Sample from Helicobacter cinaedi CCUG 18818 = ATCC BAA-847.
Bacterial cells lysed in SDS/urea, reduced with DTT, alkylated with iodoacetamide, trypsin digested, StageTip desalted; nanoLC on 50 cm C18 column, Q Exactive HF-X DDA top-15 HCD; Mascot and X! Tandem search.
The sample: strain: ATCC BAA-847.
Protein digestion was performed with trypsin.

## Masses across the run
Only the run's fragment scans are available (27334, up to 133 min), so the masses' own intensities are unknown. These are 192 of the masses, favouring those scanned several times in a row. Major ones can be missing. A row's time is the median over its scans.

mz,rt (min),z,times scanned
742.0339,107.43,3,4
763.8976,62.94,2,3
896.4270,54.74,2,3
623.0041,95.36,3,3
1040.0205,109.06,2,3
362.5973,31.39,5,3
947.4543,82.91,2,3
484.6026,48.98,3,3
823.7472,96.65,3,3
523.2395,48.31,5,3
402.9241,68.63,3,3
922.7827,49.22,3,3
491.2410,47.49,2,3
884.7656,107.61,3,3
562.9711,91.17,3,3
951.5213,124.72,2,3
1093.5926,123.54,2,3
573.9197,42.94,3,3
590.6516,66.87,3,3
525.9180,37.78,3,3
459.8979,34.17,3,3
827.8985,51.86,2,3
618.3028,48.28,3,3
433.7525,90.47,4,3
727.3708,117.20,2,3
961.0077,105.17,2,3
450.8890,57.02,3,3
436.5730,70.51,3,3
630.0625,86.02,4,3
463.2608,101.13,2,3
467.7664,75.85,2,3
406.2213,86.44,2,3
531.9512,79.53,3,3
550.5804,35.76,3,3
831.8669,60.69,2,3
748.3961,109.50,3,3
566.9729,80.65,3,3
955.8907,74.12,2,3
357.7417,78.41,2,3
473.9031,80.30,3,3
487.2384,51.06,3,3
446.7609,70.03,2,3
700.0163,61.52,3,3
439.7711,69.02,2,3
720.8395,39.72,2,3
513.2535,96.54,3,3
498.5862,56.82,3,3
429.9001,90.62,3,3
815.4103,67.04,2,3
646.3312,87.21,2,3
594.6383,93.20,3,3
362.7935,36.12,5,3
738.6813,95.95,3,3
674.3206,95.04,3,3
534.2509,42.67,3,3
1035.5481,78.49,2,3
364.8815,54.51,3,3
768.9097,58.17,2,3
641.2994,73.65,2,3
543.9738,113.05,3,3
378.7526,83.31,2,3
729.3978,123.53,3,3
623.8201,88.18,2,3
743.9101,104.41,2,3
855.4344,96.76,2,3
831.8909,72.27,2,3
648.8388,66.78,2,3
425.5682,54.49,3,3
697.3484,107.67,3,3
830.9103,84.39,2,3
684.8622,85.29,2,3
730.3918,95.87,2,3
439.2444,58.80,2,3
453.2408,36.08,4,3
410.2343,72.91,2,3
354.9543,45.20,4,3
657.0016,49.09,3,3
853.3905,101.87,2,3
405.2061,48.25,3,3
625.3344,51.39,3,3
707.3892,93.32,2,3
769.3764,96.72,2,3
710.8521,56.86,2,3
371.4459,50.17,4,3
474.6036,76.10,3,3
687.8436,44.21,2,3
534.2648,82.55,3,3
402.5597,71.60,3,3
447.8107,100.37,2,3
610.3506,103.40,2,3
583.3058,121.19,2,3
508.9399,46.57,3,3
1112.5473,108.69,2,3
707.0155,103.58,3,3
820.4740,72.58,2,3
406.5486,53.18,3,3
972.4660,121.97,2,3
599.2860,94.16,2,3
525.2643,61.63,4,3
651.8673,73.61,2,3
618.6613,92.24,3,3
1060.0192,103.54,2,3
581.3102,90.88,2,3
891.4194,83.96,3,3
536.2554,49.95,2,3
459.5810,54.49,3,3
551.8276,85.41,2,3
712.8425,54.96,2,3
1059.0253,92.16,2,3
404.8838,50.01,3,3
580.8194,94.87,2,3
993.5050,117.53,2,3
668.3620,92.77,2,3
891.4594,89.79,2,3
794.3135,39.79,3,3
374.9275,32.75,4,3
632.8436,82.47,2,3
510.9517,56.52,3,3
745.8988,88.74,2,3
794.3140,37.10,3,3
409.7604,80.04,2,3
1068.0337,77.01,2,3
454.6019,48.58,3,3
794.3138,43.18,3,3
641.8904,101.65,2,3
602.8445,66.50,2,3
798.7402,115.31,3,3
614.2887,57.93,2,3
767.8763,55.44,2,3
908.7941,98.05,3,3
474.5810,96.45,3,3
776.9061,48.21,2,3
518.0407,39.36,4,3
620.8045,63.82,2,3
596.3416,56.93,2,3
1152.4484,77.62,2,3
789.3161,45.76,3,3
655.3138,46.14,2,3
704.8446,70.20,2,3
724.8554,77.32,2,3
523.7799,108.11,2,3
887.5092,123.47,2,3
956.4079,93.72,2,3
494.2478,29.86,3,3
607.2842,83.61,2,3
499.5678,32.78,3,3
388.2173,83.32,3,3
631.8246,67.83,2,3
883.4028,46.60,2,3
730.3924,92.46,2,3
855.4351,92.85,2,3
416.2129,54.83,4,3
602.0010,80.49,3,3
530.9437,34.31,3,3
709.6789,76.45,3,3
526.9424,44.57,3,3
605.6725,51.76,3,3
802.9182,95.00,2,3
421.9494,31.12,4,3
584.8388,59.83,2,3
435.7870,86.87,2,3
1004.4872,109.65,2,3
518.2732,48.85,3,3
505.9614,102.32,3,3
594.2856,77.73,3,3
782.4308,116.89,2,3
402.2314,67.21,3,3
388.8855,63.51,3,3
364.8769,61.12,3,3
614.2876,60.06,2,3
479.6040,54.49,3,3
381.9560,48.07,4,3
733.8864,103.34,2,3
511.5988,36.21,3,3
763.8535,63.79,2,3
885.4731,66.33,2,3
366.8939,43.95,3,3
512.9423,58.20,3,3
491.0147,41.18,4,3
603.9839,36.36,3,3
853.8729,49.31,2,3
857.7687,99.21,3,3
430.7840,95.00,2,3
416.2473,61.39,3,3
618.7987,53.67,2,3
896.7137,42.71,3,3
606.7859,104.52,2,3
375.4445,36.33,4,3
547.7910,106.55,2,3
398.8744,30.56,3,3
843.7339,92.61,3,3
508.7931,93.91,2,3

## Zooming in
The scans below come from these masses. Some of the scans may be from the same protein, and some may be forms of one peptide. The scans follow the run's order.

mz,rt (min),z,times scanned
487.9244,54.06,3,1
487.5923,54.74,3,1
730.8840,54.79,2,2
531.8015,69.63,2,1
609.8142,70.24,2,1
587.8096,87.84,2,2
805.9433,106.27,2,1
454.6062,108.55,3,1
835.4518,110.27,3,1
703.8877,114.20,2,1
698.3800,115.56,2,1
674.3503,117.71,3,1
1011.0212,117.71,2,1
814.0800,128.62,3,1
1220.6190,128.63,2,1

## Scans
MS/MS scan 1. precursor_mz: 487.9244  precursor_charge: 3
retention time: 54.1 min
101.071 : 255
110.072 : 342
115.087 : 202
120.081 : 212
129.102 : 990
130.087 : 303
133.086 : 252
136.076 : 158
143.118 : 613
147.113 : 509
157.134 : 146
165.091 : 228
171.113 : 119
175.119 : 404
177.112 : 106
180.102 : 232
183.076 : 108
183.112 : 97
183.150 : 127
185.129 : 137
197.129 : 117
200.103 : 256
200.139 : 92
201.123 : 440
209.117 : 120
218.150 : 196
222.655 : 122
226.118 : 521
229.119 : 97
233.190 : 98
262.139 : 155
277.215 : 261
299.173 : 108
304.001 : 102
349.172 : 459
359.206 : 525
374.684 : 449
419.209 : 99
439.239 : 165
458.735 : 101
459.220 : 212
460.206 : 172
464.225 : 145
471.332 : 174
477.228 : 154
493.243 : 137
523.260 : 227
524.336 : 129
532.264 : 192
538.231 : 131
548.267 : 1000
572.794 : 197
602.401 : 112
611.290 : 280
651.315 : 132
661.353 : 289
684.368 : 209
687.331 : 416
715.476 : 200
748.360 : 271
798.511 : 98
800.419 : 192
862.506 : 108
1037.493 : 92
Match: NKESLDLIAQSDK as its M+1 isotope, 0.99
Protein: 5-methyltetrahydropteroyltriglutamate--homocysteine S-methyltransferase (metE, A0AAI8QHW5)
Peak labels: y1 = 147.11 | y2 = 262.14 | y3 = 349.17 | y4 = 477.23 | y5 = 548.27 | y6 = 661.35 | b4 = 459.22 | b6 = 687.33 | b7 = 800.42 | y1-H2O = 129.10 | y1-NH3 = 130.09 | y4-NH3 = 460.21 | b2-NH3 = 226.12 | imm Q = 101.07

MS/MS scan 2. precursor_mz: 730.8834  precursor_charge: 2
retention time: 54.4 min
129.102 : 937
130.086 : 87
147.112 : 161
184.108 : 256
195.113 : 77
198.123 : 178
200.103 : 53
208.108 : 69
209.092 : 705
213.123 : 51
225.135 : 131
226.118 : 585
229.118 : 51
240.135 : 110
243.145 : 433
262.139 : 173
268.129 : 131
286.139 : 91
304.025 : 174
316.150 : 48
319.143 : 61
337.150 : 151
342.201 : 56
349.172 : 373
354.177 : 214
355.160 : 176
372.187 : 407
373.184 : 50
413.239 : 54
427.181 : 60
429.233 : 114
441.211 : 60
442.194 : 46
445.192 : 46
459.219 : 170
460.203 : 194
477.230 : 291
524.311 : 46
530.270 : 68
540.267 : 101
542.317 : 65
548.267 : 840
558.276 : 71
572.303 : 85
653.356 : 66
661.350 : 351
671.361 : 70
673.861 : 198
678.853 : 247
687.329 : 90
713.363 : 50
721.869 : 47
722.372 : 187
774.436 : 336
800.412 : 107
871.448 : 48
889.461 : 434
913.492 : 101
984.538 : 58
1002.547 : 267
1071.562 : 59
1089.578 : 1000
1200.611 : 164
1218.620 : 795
Match: NKESLDLIAQSDK, 0.99
Protein: 5-methyltetrahydropteroyltriglutamate--homocysteine S-methyltransferase (metE, A0AAI8QHW5)
Peak labels: y1 = 147.11 | y2 = 262.14 | y3 = 349.17 | y4 = 477.23 | y5 = 548.27 | y6 = 661.35 | y7 = 774.44 | y8 = 889.46 | y9 = 1002.55 | y10 = 1089.58 | y11 = 1218.62 | y12^2 = 673.86 | b2 = 243.15 | b3 = 372.19 | b4 = 459.22 | b5 = 572.30 | b6 = 687.33 | b7 = 800.41 | b8 = 913.49 | b9 = 984.54 | y1-H2O = 129.10 | y1-NH3 = 130.09 | y4-NH3 = 460.20 | y8-H2O = 871.45 | y10-H2O = 1071.56 | y11-H2O = 1200.61 | b2-H2O = 225.14 | b2-NH3 = 226.12 | b3-H2O = 354.18 | b3-NH3 = 355.16 | b4-H2O = 441.21 | b4-NH3 = 442.19 | precursor-NH3^2 = 722.37 | int. AQ = 200.10 | int. LD = 229.12 | int. SLD = 316.15 | int. LDL = 342.20 | int. DLIA = 413.24 | int. SLDL = 429.23 | int. ESLD = 445.19

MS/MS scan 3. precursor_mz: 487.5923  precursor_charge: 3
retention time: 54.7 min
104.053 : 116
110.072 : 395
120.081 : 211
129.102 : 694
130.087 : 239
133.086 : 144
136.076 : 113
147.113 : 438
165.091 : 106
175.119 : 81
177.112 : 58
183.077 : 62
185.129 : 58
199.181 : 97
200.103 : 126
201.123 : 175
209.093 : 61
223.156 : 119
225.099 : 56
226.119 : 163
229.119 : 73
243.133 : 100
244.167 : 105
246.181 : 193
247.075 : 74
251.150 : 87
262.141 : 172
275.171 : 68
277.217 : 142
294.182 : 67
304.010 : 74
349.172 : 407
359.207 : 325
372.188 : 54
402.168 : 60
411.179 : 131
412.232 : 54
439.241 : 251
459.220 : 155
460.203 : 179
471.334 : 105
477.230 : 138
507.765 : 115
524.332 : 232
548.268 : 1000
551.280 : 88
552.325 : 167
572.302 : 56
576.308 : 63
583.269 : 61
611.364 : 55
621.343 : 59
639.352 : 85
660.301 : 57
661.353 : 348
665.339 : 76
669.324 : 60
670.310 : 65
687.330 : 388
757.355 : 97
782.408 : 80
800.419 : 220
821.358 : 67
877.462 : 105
Same neutral mass as scan 2, at another charge and at about the same time. Recurring here: that scan's b6, b7, y1, y2, y3, y4, y5 and y6.
Match: NKESLDLIAQSDK, 0.99
Protein: 5-methyltetrahydropteroyltriglutamate--homocysteine S-methyltransferase (metE, A0AAI8QHW5)
Peak labels: y1 = 147.11 | y2 = 262.14 | y3 = 349.17 | y4 = 477.23 | y5 = 548.27 | y6 = 661.35 | b3 = 372.19 | b4 = 459.22 | b5 = 572.30 | b6 = 687.33 | b7 = 800.42 | y1-H2O = 129.10 | y1-NH3 = 130.09 | y4-NH3 = 460.20 | b2-NH3 = 226.12 | b6-H2O = 669.32 | b6-NH3 = 670.31 | b7-H2O = 782.41 | int. IA = 185.13 | int. AQ = 200.10 | int. SL = 201.12 | int. LD = 229.12

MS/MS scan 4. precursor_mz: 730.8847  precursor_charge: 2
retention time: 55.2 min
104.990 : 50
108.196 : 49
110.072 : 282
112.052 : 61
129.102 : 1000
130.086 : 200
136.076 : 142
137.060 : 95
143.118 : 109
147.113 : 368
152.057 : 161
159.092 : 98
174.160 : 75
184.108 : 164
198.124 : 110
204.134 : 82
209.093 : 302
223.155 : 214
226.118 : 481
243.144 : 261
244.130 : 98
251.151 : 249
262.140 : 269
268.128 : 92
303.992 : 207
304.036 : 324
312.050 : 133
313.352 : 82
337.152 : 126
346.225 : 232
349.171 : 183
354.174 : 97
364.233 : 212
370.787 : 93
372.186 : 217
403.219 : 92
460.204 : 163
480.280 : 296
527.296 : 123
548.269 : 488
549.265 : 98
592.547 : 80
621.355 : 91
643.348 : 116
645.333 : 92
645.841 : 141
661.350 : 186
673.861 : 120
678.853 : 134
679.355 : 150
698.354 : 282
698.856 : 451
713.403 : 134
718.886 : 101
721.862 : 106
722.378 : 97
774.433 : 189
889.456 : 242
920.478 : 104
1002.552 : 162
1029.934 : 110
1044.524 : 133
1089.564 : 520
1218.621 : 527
Same neutral mass as scan 3, in a different charge state and at about the same time. The peaks in common include that scan's b3, y1, y2, y3, y5 and y6.
Match: NKESLDLIAQSDK, 0.99
Protein: 5-methyltetrahydropteroyltriglutamate--homocysteine S-methyltransferase (metE, A0AAI8QHW5)
Peak labels: y1 = 147.11 | y2 = 262.14 | y3 = 349.17 | y5 = 548.27 | y6 = 661.35 | y7 = 774.43 | y8 = 889.46 | y9 = 1002.55 | y10 = 1089.56 | y11 = 1218.62 | y12^2 = 673.86 | b2 = 243.14 | b3 = 372.19 | y1-H2O = 129.10 | y1-NH3 = 130.09 | y2-H2O = 244.13 | y4-NH3 = 460.20 | y6-H2O = 643.35 | b2-NH3 = 226.12 | b3-H2O = 354.17 | precursor-NH3^2 = 722.38

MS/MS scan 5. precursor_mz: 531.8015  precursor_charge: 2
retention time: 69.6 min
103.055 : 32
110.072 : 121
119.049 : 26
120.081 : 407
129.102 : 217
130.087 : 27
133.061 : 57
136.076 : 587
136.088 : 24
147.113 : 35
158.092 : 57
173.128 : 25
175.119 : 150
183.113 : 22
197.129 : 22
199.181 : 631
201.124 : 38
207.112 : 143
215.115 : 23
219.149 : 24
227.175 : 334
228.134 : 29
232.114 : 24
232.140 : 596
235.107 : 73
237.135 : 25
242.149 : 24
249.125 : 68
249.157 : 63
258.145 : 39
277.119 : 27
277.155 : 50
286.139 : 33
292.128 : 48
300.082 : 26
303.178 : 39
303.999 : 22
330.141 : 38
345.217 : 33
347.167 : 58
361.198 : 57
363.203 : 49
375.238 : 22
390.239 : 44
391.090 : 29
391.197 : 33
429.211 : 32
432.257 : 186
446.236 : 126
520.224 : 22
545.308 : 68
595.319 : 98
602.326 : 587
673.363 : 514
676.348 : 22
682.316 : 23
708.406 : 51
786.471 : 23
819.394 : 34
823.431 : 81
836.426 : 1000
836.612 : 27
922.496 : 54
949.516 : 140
Match: ILYAGVVDGR, 0.99
Protein: 5-methyltetrahydropteroyltriglutamate--homocysteine S-methyltransferase (metE, A0AAI8QHW5)
Peak labels: y1 = 175.12 | y2 = 232.14 | y3 = 347.17 | y4 = 446.24 | y5 = 545.31 | y6 = 602.33 | y7 = 673.36 | y8 = 836.43 | y9 = 949.52 | b2 = 227.18 | b3 = 390.24 | y1-NH3 = 158.09 | y2-NH3 = 215.12 | y3-NH3 = 330.14 | y4-NH3 = 429.21 | y8-NH3 = 819.39 | a2 = 199.18 | int. YA-CO = 207.11 | int. AGV = 228.13 | int. YA = 235.11 | int. LY = 277.16 | int. YAG = 292.13 | int. YAGV = 391.20 | imm Y = 136.08

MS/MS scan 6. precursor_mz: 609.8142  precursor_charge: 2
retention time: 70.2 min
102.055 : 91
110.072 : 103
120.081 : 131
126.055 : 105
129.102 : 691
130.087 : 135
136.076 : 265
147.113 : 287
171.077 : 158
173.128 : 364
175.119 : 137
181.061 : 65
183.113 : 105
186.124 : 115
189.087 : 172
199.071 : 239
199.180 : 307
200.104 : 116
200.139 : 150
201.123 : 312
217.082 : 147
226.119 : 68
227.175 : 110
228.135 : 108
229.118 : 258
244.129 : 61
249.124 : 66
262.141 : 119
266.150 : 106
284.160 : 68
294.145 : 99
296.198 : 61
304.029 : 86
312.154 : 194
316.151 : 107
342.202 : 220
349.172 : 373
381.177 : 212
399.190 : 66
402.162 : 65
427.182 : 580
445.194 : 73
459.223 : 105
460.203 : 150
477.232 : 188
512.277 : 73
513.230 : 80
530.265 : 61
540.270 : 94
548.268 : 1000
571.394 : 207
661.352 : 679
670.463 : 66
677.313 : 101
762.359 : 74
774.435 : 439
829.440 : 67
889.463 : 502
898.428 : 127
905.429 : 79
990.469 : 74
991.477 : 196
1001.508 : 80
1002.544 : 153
Compared with scan 2, this peptide measures about 242.14 Da lighter. Recurring here: scan 2's y2, y3, y4, y5, y6, y7, y8 and y9. Shifted by that mass: that scan's b4 to 217.08 (b2 here), b6 to 445.19 (b4 here).
Match: ESLDLIAQSDK, 0.99
Protein: 5-methyltetrahydropteroyltriglutamate--homocysteine S-methyltransferase (metE, A0AAI8QHW5)
Peak labels: y1 = 147.11 | y2 = 262.14 | y3 = 349.17 | y4 = 477.23 | y5 = 548.27 | y6 = 661.35 | y7 = 774.44 | y8 = 889.46 | y9 = 1002.54 | b2 = 217.08 | b4 = 445.19 | y1-H2O = 129.10 | y1-NH3 = 130.09 | y2-H2O = 244.13 | y4-H2O = 459.22 | y4-NH3 = 460.20 | b2-H2O = 199.07 | b3-H2O = 312.15 | b4-H2O = 427.18 | b5-H2O = 540.27 | a1 = 102.06 | a2 = 189.09 | int. SL-CO = 173.13 | int. SL-H2O = 183.11 | int. LI-CO = 199.18 | int. AQ = 200.10 | int. SL = 201.12 | int. LI = 227.18 | int. LD = 229.12 | int. SLD = 316.15 | int. LDL = 342.20 | int. AQSD = 402.16

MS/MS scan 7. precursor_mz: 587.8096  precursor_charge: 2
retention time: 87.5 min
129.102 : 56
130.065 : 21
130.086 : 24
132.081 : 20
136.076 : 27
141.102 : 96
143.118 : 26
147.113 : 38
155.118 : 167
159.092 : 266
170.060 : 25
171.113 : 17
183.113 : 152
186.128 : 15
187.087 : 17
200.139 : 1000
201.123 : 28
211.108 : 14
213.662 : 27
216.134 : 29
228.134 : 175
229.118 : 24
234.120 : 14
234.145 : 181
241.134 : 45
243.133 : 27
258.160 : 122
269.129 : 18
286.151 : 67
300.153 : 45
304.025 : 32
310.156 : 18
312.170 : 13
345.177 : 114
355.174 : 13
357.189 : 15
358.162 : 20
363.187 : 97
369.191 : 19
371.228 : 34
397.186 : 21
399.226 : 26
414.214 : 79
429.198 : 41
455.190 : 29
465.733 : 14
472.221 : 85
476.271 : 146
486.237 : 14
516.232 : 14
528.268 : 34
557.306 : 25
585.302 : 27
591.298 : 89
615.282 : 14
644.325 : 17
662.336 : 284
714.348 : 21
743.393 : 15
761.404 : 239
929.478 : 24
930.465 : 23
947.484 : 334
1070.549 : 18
Match: NIWVADIESK, 0.99
Protein: 5-methyltetrahydropteroyltriglutamate--homocysteine S-methyltransferase (metE, A0AAI8QHW5)
Peak labels: y1 = 147.11 | y2 = 234.15 | y3 = 363.19 | y4 = 476.27 | y5 = 591.30 | y6 = 662.34 | y7 = 761.40 | y8 = 947.48 | b2 = 228.13 | b3 = 414.21 | y1-H2O = 129.10 | y1-NH3 = 130.09 | y2-H2O = 216.13 | y3-H2O = 345.18 | y6-H2O = 644.33 | y7-H2O = 743.39 | y8-H2O = 929.48 | y8-NH3 = 930.47 | y8-NH3^2 = 465.73 | b2-NH3 = 211.11 | b3-NH3 = 397.19 | a2 = 200.14 | int. VA-CO = 143.12 | int. VA = 171.11 | int. DI-CO = 201.12 | int. DI = 229.12 | int. IE = 243.13 | int. ADI = 300.15 | int. DIE = 358.16 | int. VADI = 399.23 | int. ADIE = 429.20 | int. WVAD = 472.22 | imm W = 159.09

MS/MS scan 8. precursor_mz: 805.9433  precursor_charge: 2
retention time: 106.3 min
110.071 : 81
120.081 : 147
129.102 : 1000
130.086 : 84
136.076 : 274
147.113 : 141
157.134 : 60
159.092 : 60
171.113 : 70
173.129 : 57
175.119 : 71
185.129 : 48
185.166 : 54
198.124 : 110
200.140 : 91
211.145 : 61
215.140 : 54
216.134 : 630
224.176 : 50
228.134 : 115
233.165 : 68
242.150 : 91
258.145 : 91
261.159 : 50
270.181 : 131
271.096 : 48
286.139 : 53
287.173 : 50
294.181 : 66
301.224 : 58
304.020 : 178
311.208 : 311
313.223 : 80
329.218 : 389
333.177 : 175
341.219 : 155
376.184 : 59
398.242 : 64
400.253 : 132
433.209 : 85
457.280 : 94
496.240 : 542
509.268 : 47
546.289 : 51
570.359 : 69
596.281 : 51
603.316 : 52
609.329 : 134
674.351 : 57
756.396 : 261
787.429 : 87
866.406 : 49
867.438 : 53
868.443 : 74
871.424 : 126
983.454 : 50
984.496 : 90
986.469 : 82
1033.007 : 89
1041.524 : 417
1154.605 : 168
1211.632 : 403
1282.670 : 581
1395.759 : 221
Match: SKIAGLGLDFIYGEK, 0.99
Protein: 5-methyltetrahydropteroyltriglutamate--homocysteine S-methyltransferase (metE, A0AAI8QHW5)
Peak labels: y1 = 147.11 | y3 = 333.18 | y4 = 496.24 | y5 = 609.33 | y6 = 756.40 | y7 = 871.42 | y8 = 984.50 | y9 = 1041.52 | y10 = 1154.61 | y11 = 1211.63 | y12 = 1282.67 | y13 = 1395.76 | b2 = 216.13 | b3 = 329.22 | b4 = 400.25 | b5 = 457.28 | b6 = 570.36 | y1-H2O = 129.10 | y1-NH3 = 130.09 | y2-H2O = 258.15 | b2-H2O = 198.12 | b3-H2O = 311.21 | a3 = 301.22 | int. IA-CO = 157.13 | int. GL = 171.11 | int. IA = 185.13 | int. GLG = 228.13 | int. FI-CO = 233.17 | int. IAG = 242.15 | int. FI = 261.16 | int. GLD = 286.14 | int. KIA = 313.22 | int. GLGL = 341.22 | int. LDF = 376.18 | int. GLDF = 433.21 | imm F = 120.08 | imm Y = 136.08

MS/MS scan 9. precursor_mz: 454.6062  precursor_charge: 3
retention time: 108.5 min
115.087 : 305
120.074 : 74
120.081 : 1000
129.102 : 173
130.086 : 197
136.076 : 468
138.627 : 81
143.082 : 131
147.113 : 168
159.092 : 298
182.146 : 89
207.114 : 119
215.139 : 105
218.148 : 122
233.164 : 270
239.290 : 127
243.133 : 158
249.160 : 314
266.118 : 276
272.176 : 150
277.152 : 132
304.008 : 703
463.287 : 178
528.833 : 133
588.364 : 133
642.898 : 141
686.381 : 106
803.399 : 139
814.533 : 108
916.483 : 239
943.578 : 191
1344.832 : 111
Match: AAYLELIKEIAK, 0.99
Protein: 5-methyltetrahydropteroyltriglutamate--homocysteine S-methyltransferase (metE, A0AAI8QHW5)
Peak labels: y1 = 147.11 | y2 = 218.15 | y5 = 588.36 | y7 = 814.53 | y8 = 943.58 | y9^2 = 528.83 | b2 = 143.08 | y1-H2O = 129.10 | y1-NH3 = 130.09 | y8-H2O^2 = 463.29 | a2 = 115.09 | imm Y = 136.08

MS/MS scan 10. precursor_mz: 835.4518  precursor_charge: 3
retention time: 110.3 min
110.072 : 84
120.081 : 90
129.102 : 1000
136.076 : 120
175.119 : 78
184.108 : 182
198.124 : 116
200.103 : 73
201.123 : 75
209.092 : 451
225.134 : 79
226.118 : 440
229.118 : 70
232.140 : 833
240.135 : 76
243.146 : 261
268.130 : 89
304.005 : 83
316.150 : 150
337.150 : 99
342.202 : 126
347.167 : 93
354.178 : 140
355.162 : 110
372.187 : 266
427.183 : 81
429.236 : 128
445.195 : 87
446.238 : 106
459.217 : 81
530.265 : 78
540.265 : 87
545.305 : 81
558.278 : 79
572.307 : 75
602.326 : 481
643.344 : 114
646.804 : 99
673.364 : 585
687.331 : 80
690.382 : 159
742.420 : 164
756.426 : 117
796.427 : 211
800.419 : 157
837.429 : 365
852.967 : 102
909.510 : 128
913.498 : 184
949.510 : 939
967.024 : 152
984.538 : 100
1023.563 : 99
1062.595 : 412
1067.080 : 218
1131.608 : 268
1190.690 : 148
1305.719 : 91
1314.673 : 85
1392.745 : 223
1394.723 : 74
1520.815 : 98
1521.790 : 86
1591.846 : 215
Compared with scan 3, the neutral mass is about 1043.58 Da heavier. Shared peaks include that scan's b3, b4, b5, b6 and b7. Shifted by that mass: that scan's y1 to 1190.69 (y11 here), y2 to 1305.72 (y12 here), y3 to 1392.75 (y13 here), y4 to 1520.82 (y14 here), y5 to 1591.85 (y15 here).
Match: NKESLDLIAQSDKILYAGVVDGR, 0.99
Protein: 5-methyltetrahydropteroyltriglutamate--homocysteine S-methyltransferase (metE, A0AAI8QHW5)
Peak labels: y1 = 175.12 | y2 = 232.14 | y3 = 347.17 | y4 = 446.24 | y5 = 545.31 | y6 = 602.33 | y7 = 673.36 | y9 = 949.51 | y10 = 1062.60 | y11 = 1190.69 | y12 = 1305.72 | y13 = 1392.75 | y14 = 1520.82 | y15 = 1591.85 | y15^2 = 796.43 | y16^2 = 852.97 | y17^2 = 909.51 | y18^2 = 967.02 | y19^2 = 1023.56 | y20^2 = 1067.08 | y21^2 = 1131.61 | b2 = 243.15 | b3 = 372.19 | b4 = 459.22 | b5 = 572.31 | b6 = 687.33 | b7 = 800.42 | b8 = 913.50 | b9 = 984.54 | b2-H2O = 225.13 | b2-NH3 = 226.12 | b3-H2O = 354.18 | b3-NH3 = 355.16 | int. AQ = 200.10 | int. SL = 201.12 | int. LD = 229.12 | int. SLD = 316.15 | int. LDL = 342.20 | int. SLDL = 429.24 | int. ESLD = 445.20 | imm Y = 136.08

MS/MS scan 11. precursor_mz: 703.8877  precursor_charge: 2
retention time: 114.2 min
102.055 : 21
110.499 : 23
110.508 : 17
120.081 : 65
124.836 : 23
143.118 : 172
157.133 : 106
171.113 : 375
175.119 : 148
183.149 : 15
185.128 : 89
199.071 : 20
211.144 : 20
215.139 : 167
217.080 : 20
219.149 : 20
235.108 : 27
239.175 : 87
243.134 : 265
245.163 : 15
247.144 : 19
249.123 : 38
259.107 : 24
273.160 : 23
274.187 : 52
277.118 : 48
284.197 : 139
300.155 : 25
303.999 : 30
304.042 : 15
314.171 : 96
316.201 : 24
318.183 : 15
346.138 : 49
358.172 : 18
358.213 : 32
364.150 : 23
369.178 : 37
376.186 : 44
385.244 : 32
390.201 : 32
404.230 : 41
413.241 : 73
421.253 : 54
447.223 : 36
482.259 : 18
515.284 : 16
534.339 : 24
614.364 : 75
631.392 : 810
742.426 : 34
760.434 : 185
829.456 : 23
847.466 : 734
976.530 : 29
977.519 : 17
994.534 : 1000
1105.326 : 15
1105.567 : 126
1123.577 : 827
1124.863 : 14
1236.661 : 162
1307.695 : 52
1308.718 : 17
Match: VAIEFSEPLFVR, 0.99
Protein: 5-methyltetrahydropteroyltriglutamate--homocysteine S-methyltransferase (metE, A0AAI8QHW5)
Peak labels: y1 = 175.12 | y2 = 274.19 | y3 = 421.25 | y4 = 534.34 | y5 = 631.39 | y6 = 760.43 | y7 = 847.47 | y8 = 994.53 | y9 = 1123.58 | y10 = 1236.66 | y11 = 1307.70 | b2 = 171.11 | b3 = 284.20 | b4 = 413.24 | y3-NH3 = 404.23 | y5-NH3 = 614.36 | y6-H2O = 742.43 | y7-H2O = 829.46 | y8-H2O = 976.53 | y9-H2O = 1105.57 | a2 = 143.12 | a4 = 385.24 | int. AI-CO = 157.13 | int. PL-CO = 183.15 | int. AI = 185.13 | int. SE-H2O = 199.07 | int. PL = 211.14 | int. IE-CO = 215.14 | int. SE = 217.08 | int. FV-CO = 219.15 | int. FS = 235.11 | int. IE = 243.13 | int. FV = 247.14 | int. EF-CO = 249.12 | int. EF-H2O = 259.11 | int. EF = 277.12 | int. AIE = 314.17 | int. EFS-H2O = 346.14 | int. PLF = 358.21 | int. EFS = 364.15 | int. IEF = 390.20 | imm E = 102.06 | imm F = 120.08

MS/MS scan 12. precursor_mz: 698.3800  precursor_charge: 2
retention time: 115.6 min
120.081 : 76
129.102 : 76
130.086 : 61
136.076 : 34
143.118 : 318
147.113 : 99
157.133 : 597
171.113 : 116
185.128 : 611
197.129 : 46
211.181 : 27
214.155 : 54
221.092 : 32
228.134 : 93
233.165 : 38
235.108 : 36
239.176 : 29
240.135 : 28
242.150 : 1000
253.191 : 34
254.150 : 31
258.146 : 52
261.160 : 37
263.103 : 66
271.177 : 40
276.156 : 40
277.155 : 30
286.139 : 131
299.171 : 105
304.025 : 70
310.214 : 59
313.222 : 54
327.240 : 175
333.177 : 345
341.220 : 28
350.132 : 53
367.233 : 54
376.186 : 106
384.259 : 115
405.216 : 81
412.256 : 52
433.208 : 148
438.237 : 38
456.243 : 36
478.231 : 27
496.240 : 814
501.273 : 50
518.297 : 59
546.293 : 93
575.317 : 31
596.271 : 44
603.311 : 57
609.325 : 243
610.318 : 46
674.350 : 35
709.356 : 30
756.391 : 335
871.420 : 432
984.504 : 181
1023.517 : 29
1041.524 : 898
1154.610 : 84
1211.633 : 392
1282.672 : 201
Relative to scan 8, this peptide measures about 215.13 Da lighter. Recurring here: that scan's y5, y6, y7, y8, y9, y10, y11 and y12. Moved by the same mass: scan 8's b4 to 185.13 (b2 here), b5 to 242.15 (b3 here).
Match: IAGLGLDFIYGEK, 0.99
Protein: 5-methyltetrahydropteroyltriglutamate--homocysteine S-methyltransferase (metE, A0AAI8QHW5)
Peak labels: y1 = 147.11 | y2 = 276.16 | y3 = 333.18 | y4 = 496.24 | y5 = 609.33 | y6 = 756.39 | y7 = 871.42 | y8 = 984.50 | y9 = 1041.52 | y10 = 1154.61 | y11 = 1211.63 | y12 = 1282.67 | b2 = 185.13 | b3 = 242.15 | b5 = 412.26 | y1-H2O = 129.10 | y1-NH3 = 130.09 | y2-H2O = 258.15 | y4-H2O = 478.23 | y9-H2O = 1023.52 | a2 = 157.13 | a3 = 214.16 | a5 = 384.26 | int. GL-CO = 143.12 | int. GL = 171.11 | int. YG = 221.09 | int. GLG = 228.13 | int. FI-CO = 233.17 | int. DF-CO = 235.11 | int. FI = 261.16 | int. DF = 263.10 | int. IY = 277.16 | int. GLD = 286.14 | int. AGLG = 299.17 | int. GLGL = 341.22 | int. YGE = 350.13 | int. LDF = 376.19 | int. GLDF = 433.21 | imm F = 120.08 | imm Y = 136.08

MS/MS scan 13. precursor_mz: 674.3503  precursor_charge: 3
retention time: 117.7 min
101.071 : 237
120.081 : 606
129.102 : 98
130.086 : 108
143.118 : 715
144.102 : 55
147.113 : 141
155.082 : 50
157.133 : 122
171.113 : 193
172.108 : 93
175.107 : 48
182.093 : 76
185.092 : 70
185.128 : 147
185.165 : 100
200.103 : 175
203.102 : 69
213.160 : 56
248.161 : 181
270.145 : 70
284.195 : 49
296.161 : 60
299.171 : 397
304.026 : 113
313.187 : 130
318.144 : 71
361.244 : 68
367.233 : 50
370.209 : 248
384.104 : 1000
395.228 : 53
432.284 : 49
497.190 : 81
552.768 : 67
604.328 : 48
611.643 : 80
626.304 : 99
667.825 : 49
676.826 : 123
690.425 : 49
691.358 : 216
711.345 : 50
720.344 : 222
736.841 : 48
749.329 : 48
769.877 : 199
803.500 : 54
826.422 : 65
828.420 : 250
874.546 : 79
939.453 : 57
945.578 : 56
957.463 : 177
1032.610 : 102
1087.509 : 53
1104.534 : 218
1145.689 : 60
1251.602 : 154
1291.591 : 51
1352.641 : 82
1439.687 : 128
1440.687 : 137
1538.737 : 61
Match: GIQAIVSTFFEHSNELTK, 0.99
Protein: 5-methyltetrahydropteroyltriglutamate--homocysteine S-methyltransferase (metE, A0AAI8QHW5)
Peak labels: y1 = 147.11 | y2 = 248.16 | y3 = 361.24 | y5 = 604.33 | y6 = 691.36 | y7 = 828.42 | y8 = 957.46 | y9 = 1104.53 | y9^2 = 552.77 | y10 = 1251.60 | y10^2 = 626.30 | y11 = 1352.64 | y11^2 = 676.83 | y12 = 1439.69 | y12^2 = 720.34 | y13 = 1538.74 | y13^2 = 769.88 | y14^2 = 826.42 | b2 = 171.11 | b3 = 299.17 | b4 = 370.21 | y1-H2O = 129.10 | y1-NH3 = 130.09 | y8-H2O = 939.45 | y9-NH3 = 1087.51 | y11-H2O^2 = 667.83 | y12-H2O^2 = 711.35 | a2 = 143.12 | int. AI-CO = 157.13 | int. QA-CO = 172.11 | int. AI = 185.13 | int. IV-CO = 185.17 | int. QA = 200.10 | int. IV = 213.16 | int. AIV = 284.20 | int. IQA = 313.19 | imm Q = 101.07 | imm F = 120.08 | y12 iso1 = 1440.69

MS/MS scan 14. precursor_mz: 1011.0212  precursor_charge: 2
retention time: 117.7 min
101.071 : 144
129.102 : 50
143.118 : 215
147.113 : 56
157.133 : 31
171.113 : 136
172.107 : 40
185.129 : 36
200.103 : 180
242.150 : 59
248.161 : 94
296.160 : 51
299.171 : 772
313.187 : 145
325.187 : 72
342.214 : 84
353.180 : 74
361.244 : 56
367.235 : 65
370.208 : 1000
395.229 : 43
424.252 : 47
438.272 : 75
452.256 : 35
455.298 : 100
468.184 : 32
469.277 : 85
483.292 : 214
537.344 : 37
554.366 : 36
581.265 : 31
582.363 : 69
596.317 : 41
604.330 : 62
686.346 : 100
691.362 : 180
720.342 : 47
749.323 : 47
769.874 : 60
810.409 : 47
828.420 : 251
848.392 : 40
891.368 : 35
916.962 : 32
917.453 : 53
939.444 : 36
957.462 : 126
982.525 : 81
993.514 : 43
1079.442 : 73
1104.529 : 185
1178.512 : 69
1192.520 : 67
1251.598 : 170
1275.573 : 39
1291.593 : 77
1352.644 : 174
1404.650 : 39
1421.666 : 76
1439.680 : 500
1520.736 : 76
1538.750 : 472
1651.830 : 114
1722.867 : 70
The same neutral mass as scan 13, in a different charge state and at about the same time. The peaks in common include that scan's y8, y9, y10, y11, y12, y12^2, y13 and y13^2.
Match: GIQAIVSTFFEHSNELTK, 0.99
Protein: 5-methyltetrahydropteroyltriglutamate--homocysteine S-methyltransferase (metE, A0AAI8QHW5)
Peak labels: y1 = 147.11 | y2 = 248.16 | y3 = 361.24 | y5 = 604.33 | y6 = 691.36 | y7 = 828.42 | y8 = 957.46 | y9 = 1104.53 | y10 = 1251.60 | y11 = 1352.64 | y12 = 1439.68 | y12^2 = 720.34 | y13 = 1538.75 | y13^2 = 769.87 | y14 = 1651.83 | y15 = 1722.87 | b2 = 171.11 | b3 = 299.17 | b4 = 370.21 | b5 = 483.29 | b6 = 582.36 | y1-H2O = 129.10 | y7-H2O = 810.41 | y8-H2O = 939.44 | y12-H2O = 1421.67 | y13-H2O = 1520.74 | y16-H2O^2 = 916.96 | y16-NH3^2 = 917.45 | b4-NH3 = 353.18 | a2 = 143.12 | a4 = 342.21 | a5 = 455.30 | a6 = 554.37 | int. AI-CO = 157.13 | int. QA-CO = 172.11 | int. AI = 185.13 | int. QA = 200.10 | int. IQ = 242.15 | int. IQA = 313.19 | int. EHSN = 468.18 | imm Q = 101.07

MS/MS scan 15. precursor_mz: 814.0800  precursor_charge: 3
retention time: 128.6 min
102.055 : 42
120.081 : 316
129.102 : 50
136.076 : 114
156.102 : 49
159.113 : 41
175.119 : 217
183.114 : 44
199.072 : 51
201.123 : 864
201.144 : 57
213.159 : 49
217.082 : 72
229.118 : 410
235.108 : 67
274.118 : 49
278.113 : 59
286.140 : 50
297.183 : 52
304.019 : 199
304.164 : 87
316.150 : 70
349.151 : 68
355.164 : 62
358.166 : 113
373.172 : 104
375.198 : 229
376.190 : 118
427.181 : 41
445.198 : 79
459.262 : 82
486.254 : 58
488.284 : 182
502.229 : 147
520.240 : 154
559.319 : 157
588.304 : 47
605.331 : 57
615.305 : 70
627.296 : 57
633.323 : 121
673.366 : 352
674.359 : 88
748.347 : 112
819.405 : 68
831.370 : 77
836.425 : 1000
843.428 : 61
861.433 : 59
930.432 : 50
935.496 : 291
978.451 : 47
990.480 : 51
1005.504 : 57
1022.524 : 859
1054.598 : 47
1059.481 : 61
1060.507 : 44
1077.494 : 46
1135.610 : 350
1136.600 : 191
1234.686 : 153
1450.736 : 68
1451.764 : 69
Match: DIFSGIDIESEVLSVYNAIAER, 0.99
Protein: 5-methyltetrahydropteroyltriglutamate--homocysteine S-methyltransferase (metE, A0AAI8QHW5)
Peak labels: y1 = 175.12 | y2 = 304.16 | y3 = 375.20 | y4 = 488.28 | y5 = 559.32 | y6 = 673.37 | y7 = 836.43 | y8 = 935.50 | y9 = 1022.52 | y10 = 1135.61 | y11 = 1234.69 | y13 = 1450.74 | b2 = 229.12 | b3 = 376.19 | b5 = 520.24 | b6 = 633.32 | b7 = 748.35 | b8 = 861.43 | b9 = 990.48 | y3-NH3 = 358.17 | y7-NH3 = 819.41 | y9-NH3 = 1005.50 | b5-H2O = 502.23 | b6-H2O = 615.31 | b8-H2O = 843.43 | a2 = 201.12 | a6 = 605.33 | int. ES-H2O = 199.07 | int. VL = 213.16 | int. ES = 217.08 | int. FS = 235.11 | int. YN = 278.11 | int. GID = 286.14 | int. SEV = 316.15 | int. YNA = 349.15 | int. SGID = 373.17 | imm E = 102.06 | imm F = 120.08 | imm Y = 136.08

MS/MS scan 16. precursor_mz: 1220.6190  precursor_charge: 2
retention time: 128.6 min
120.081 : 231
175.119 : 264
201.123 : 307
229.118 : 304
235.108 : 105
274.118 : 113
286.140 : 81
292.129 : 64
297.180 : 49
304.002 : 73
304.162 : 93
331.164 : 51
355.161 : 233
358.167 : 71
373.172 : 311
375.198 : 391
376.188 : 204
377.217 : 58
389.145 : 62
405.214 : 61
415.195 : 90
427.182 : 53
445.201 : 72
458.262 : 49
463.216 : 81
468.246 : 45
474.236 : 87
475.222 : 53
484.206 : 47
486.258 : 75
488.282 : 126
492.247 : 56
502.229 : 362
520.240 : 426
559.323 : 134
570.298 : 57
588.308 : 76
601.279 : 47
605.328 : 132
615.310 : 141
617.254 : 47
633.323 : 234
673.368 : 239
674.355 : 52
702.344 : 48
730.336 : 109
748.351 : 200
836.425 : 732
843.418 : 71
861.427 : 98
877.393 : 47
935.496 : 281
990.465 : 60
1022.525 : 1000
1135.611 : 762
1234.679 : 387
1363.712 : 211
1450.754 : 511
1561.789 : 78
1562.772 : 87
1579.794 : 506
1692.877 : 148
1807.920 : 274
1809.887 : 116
Same neutral mass as scan 15, in a different charge state and at about the same time. The peaks in common include scan 15's y5, y6, y7, y8, y9, y10, y11 and y13.
Match: DIFSGIDIESEVLSVYNAIAER, 0.99
Protein: 5-methyltetrahydropteroyltriglutamate--homocysteine S-methyltransferase (metE, A0AAI8QHW5)
Peak labels: y1 = 175.12 | y2 = 304.16 | y3 = 375.20 | y4 = 488.28 | y5 = 559.32 | y6 = 673.37 | y7 = 836.43 | y8 = 935.50 | y9 = 1022.53 | y10 = 1135.61 | y11 = 1234.68 | y12 = 1363.71 | y13 = 1450.75 | y14 = 1579.79 | y15 = 1692.88 | y16 = 1807.92 | b2 = 229.12 | b3 = 376.19 | b4 = 463.22 | b5 = 520.24 | b6 = 633.32 | b7 = 748.35 | b8 = 861.43 | y3-NH3 = 358.17 | y14-H2O = 1561.79 | y14-NH3 = 1562.77 | b5-H2O = 502.23 | b6-H2O = 615.31 | b7-H2O = 730.34 | b8-H2O = 843.42 | a2 = 201.12 | a5 = 492.25 | a6 = 605.33 | int. FS = 235.11 | int. FSG-H2O = 274.12 | int. GID = 286.14 | int. FSG = 292.13 | int. SGID = 373.17 | int. IFSG = 405.21 | imm F = 120.08

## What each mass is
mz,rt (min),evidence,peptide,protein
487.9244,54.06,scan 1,NKESLDLIAQSDK as its M+1 isotope,metE
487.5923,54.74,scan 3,NKESLDLIAQSDK,metE
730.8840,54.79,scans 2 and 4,NKESLDLIAQSDK,metE
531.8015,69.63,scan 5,ILYAGVVDGR,metE
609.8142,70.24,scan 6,ESLDLIAQSDK,metE
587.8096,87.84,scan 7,NIWVADIESK,metE
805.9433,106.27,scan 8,SKIAGLGLDFIYGEK,metE
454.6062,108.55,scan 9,AAYLELIKEIAK,metE
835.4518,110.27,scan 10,NKESLDLIAQSDKILYAGVVDGR,metE
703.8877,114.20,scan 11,VAIEFSEPLFVR,metE
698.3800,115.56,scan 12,IAGLGLDFIYGEK,metE
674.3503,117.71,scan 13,GIQAIVSTFFEHSNELTK,metE
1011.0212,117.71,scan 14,GIQAIVSTFFEHSNELTK,metE
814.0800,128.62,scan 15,DIFSGIDIESEVLSVYNAIAER,metE
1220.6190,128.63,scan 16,DIFSGIDIESEVLSVYNAIAER,metE

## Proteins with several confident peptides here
- Scans 1, 2, 3, 4, 5, 6, 7, 8, 9, 10, 11, 12, 13, 14, 15 and 16: 11 peptides of 5-methyltetrahydropteroyltriglutamate--homocysteine S-methyltransferase (metE, A0AAI8QHW5). These scans cover residues 175-186, 191-202, 207-246 and 251-298 of its 751 residues.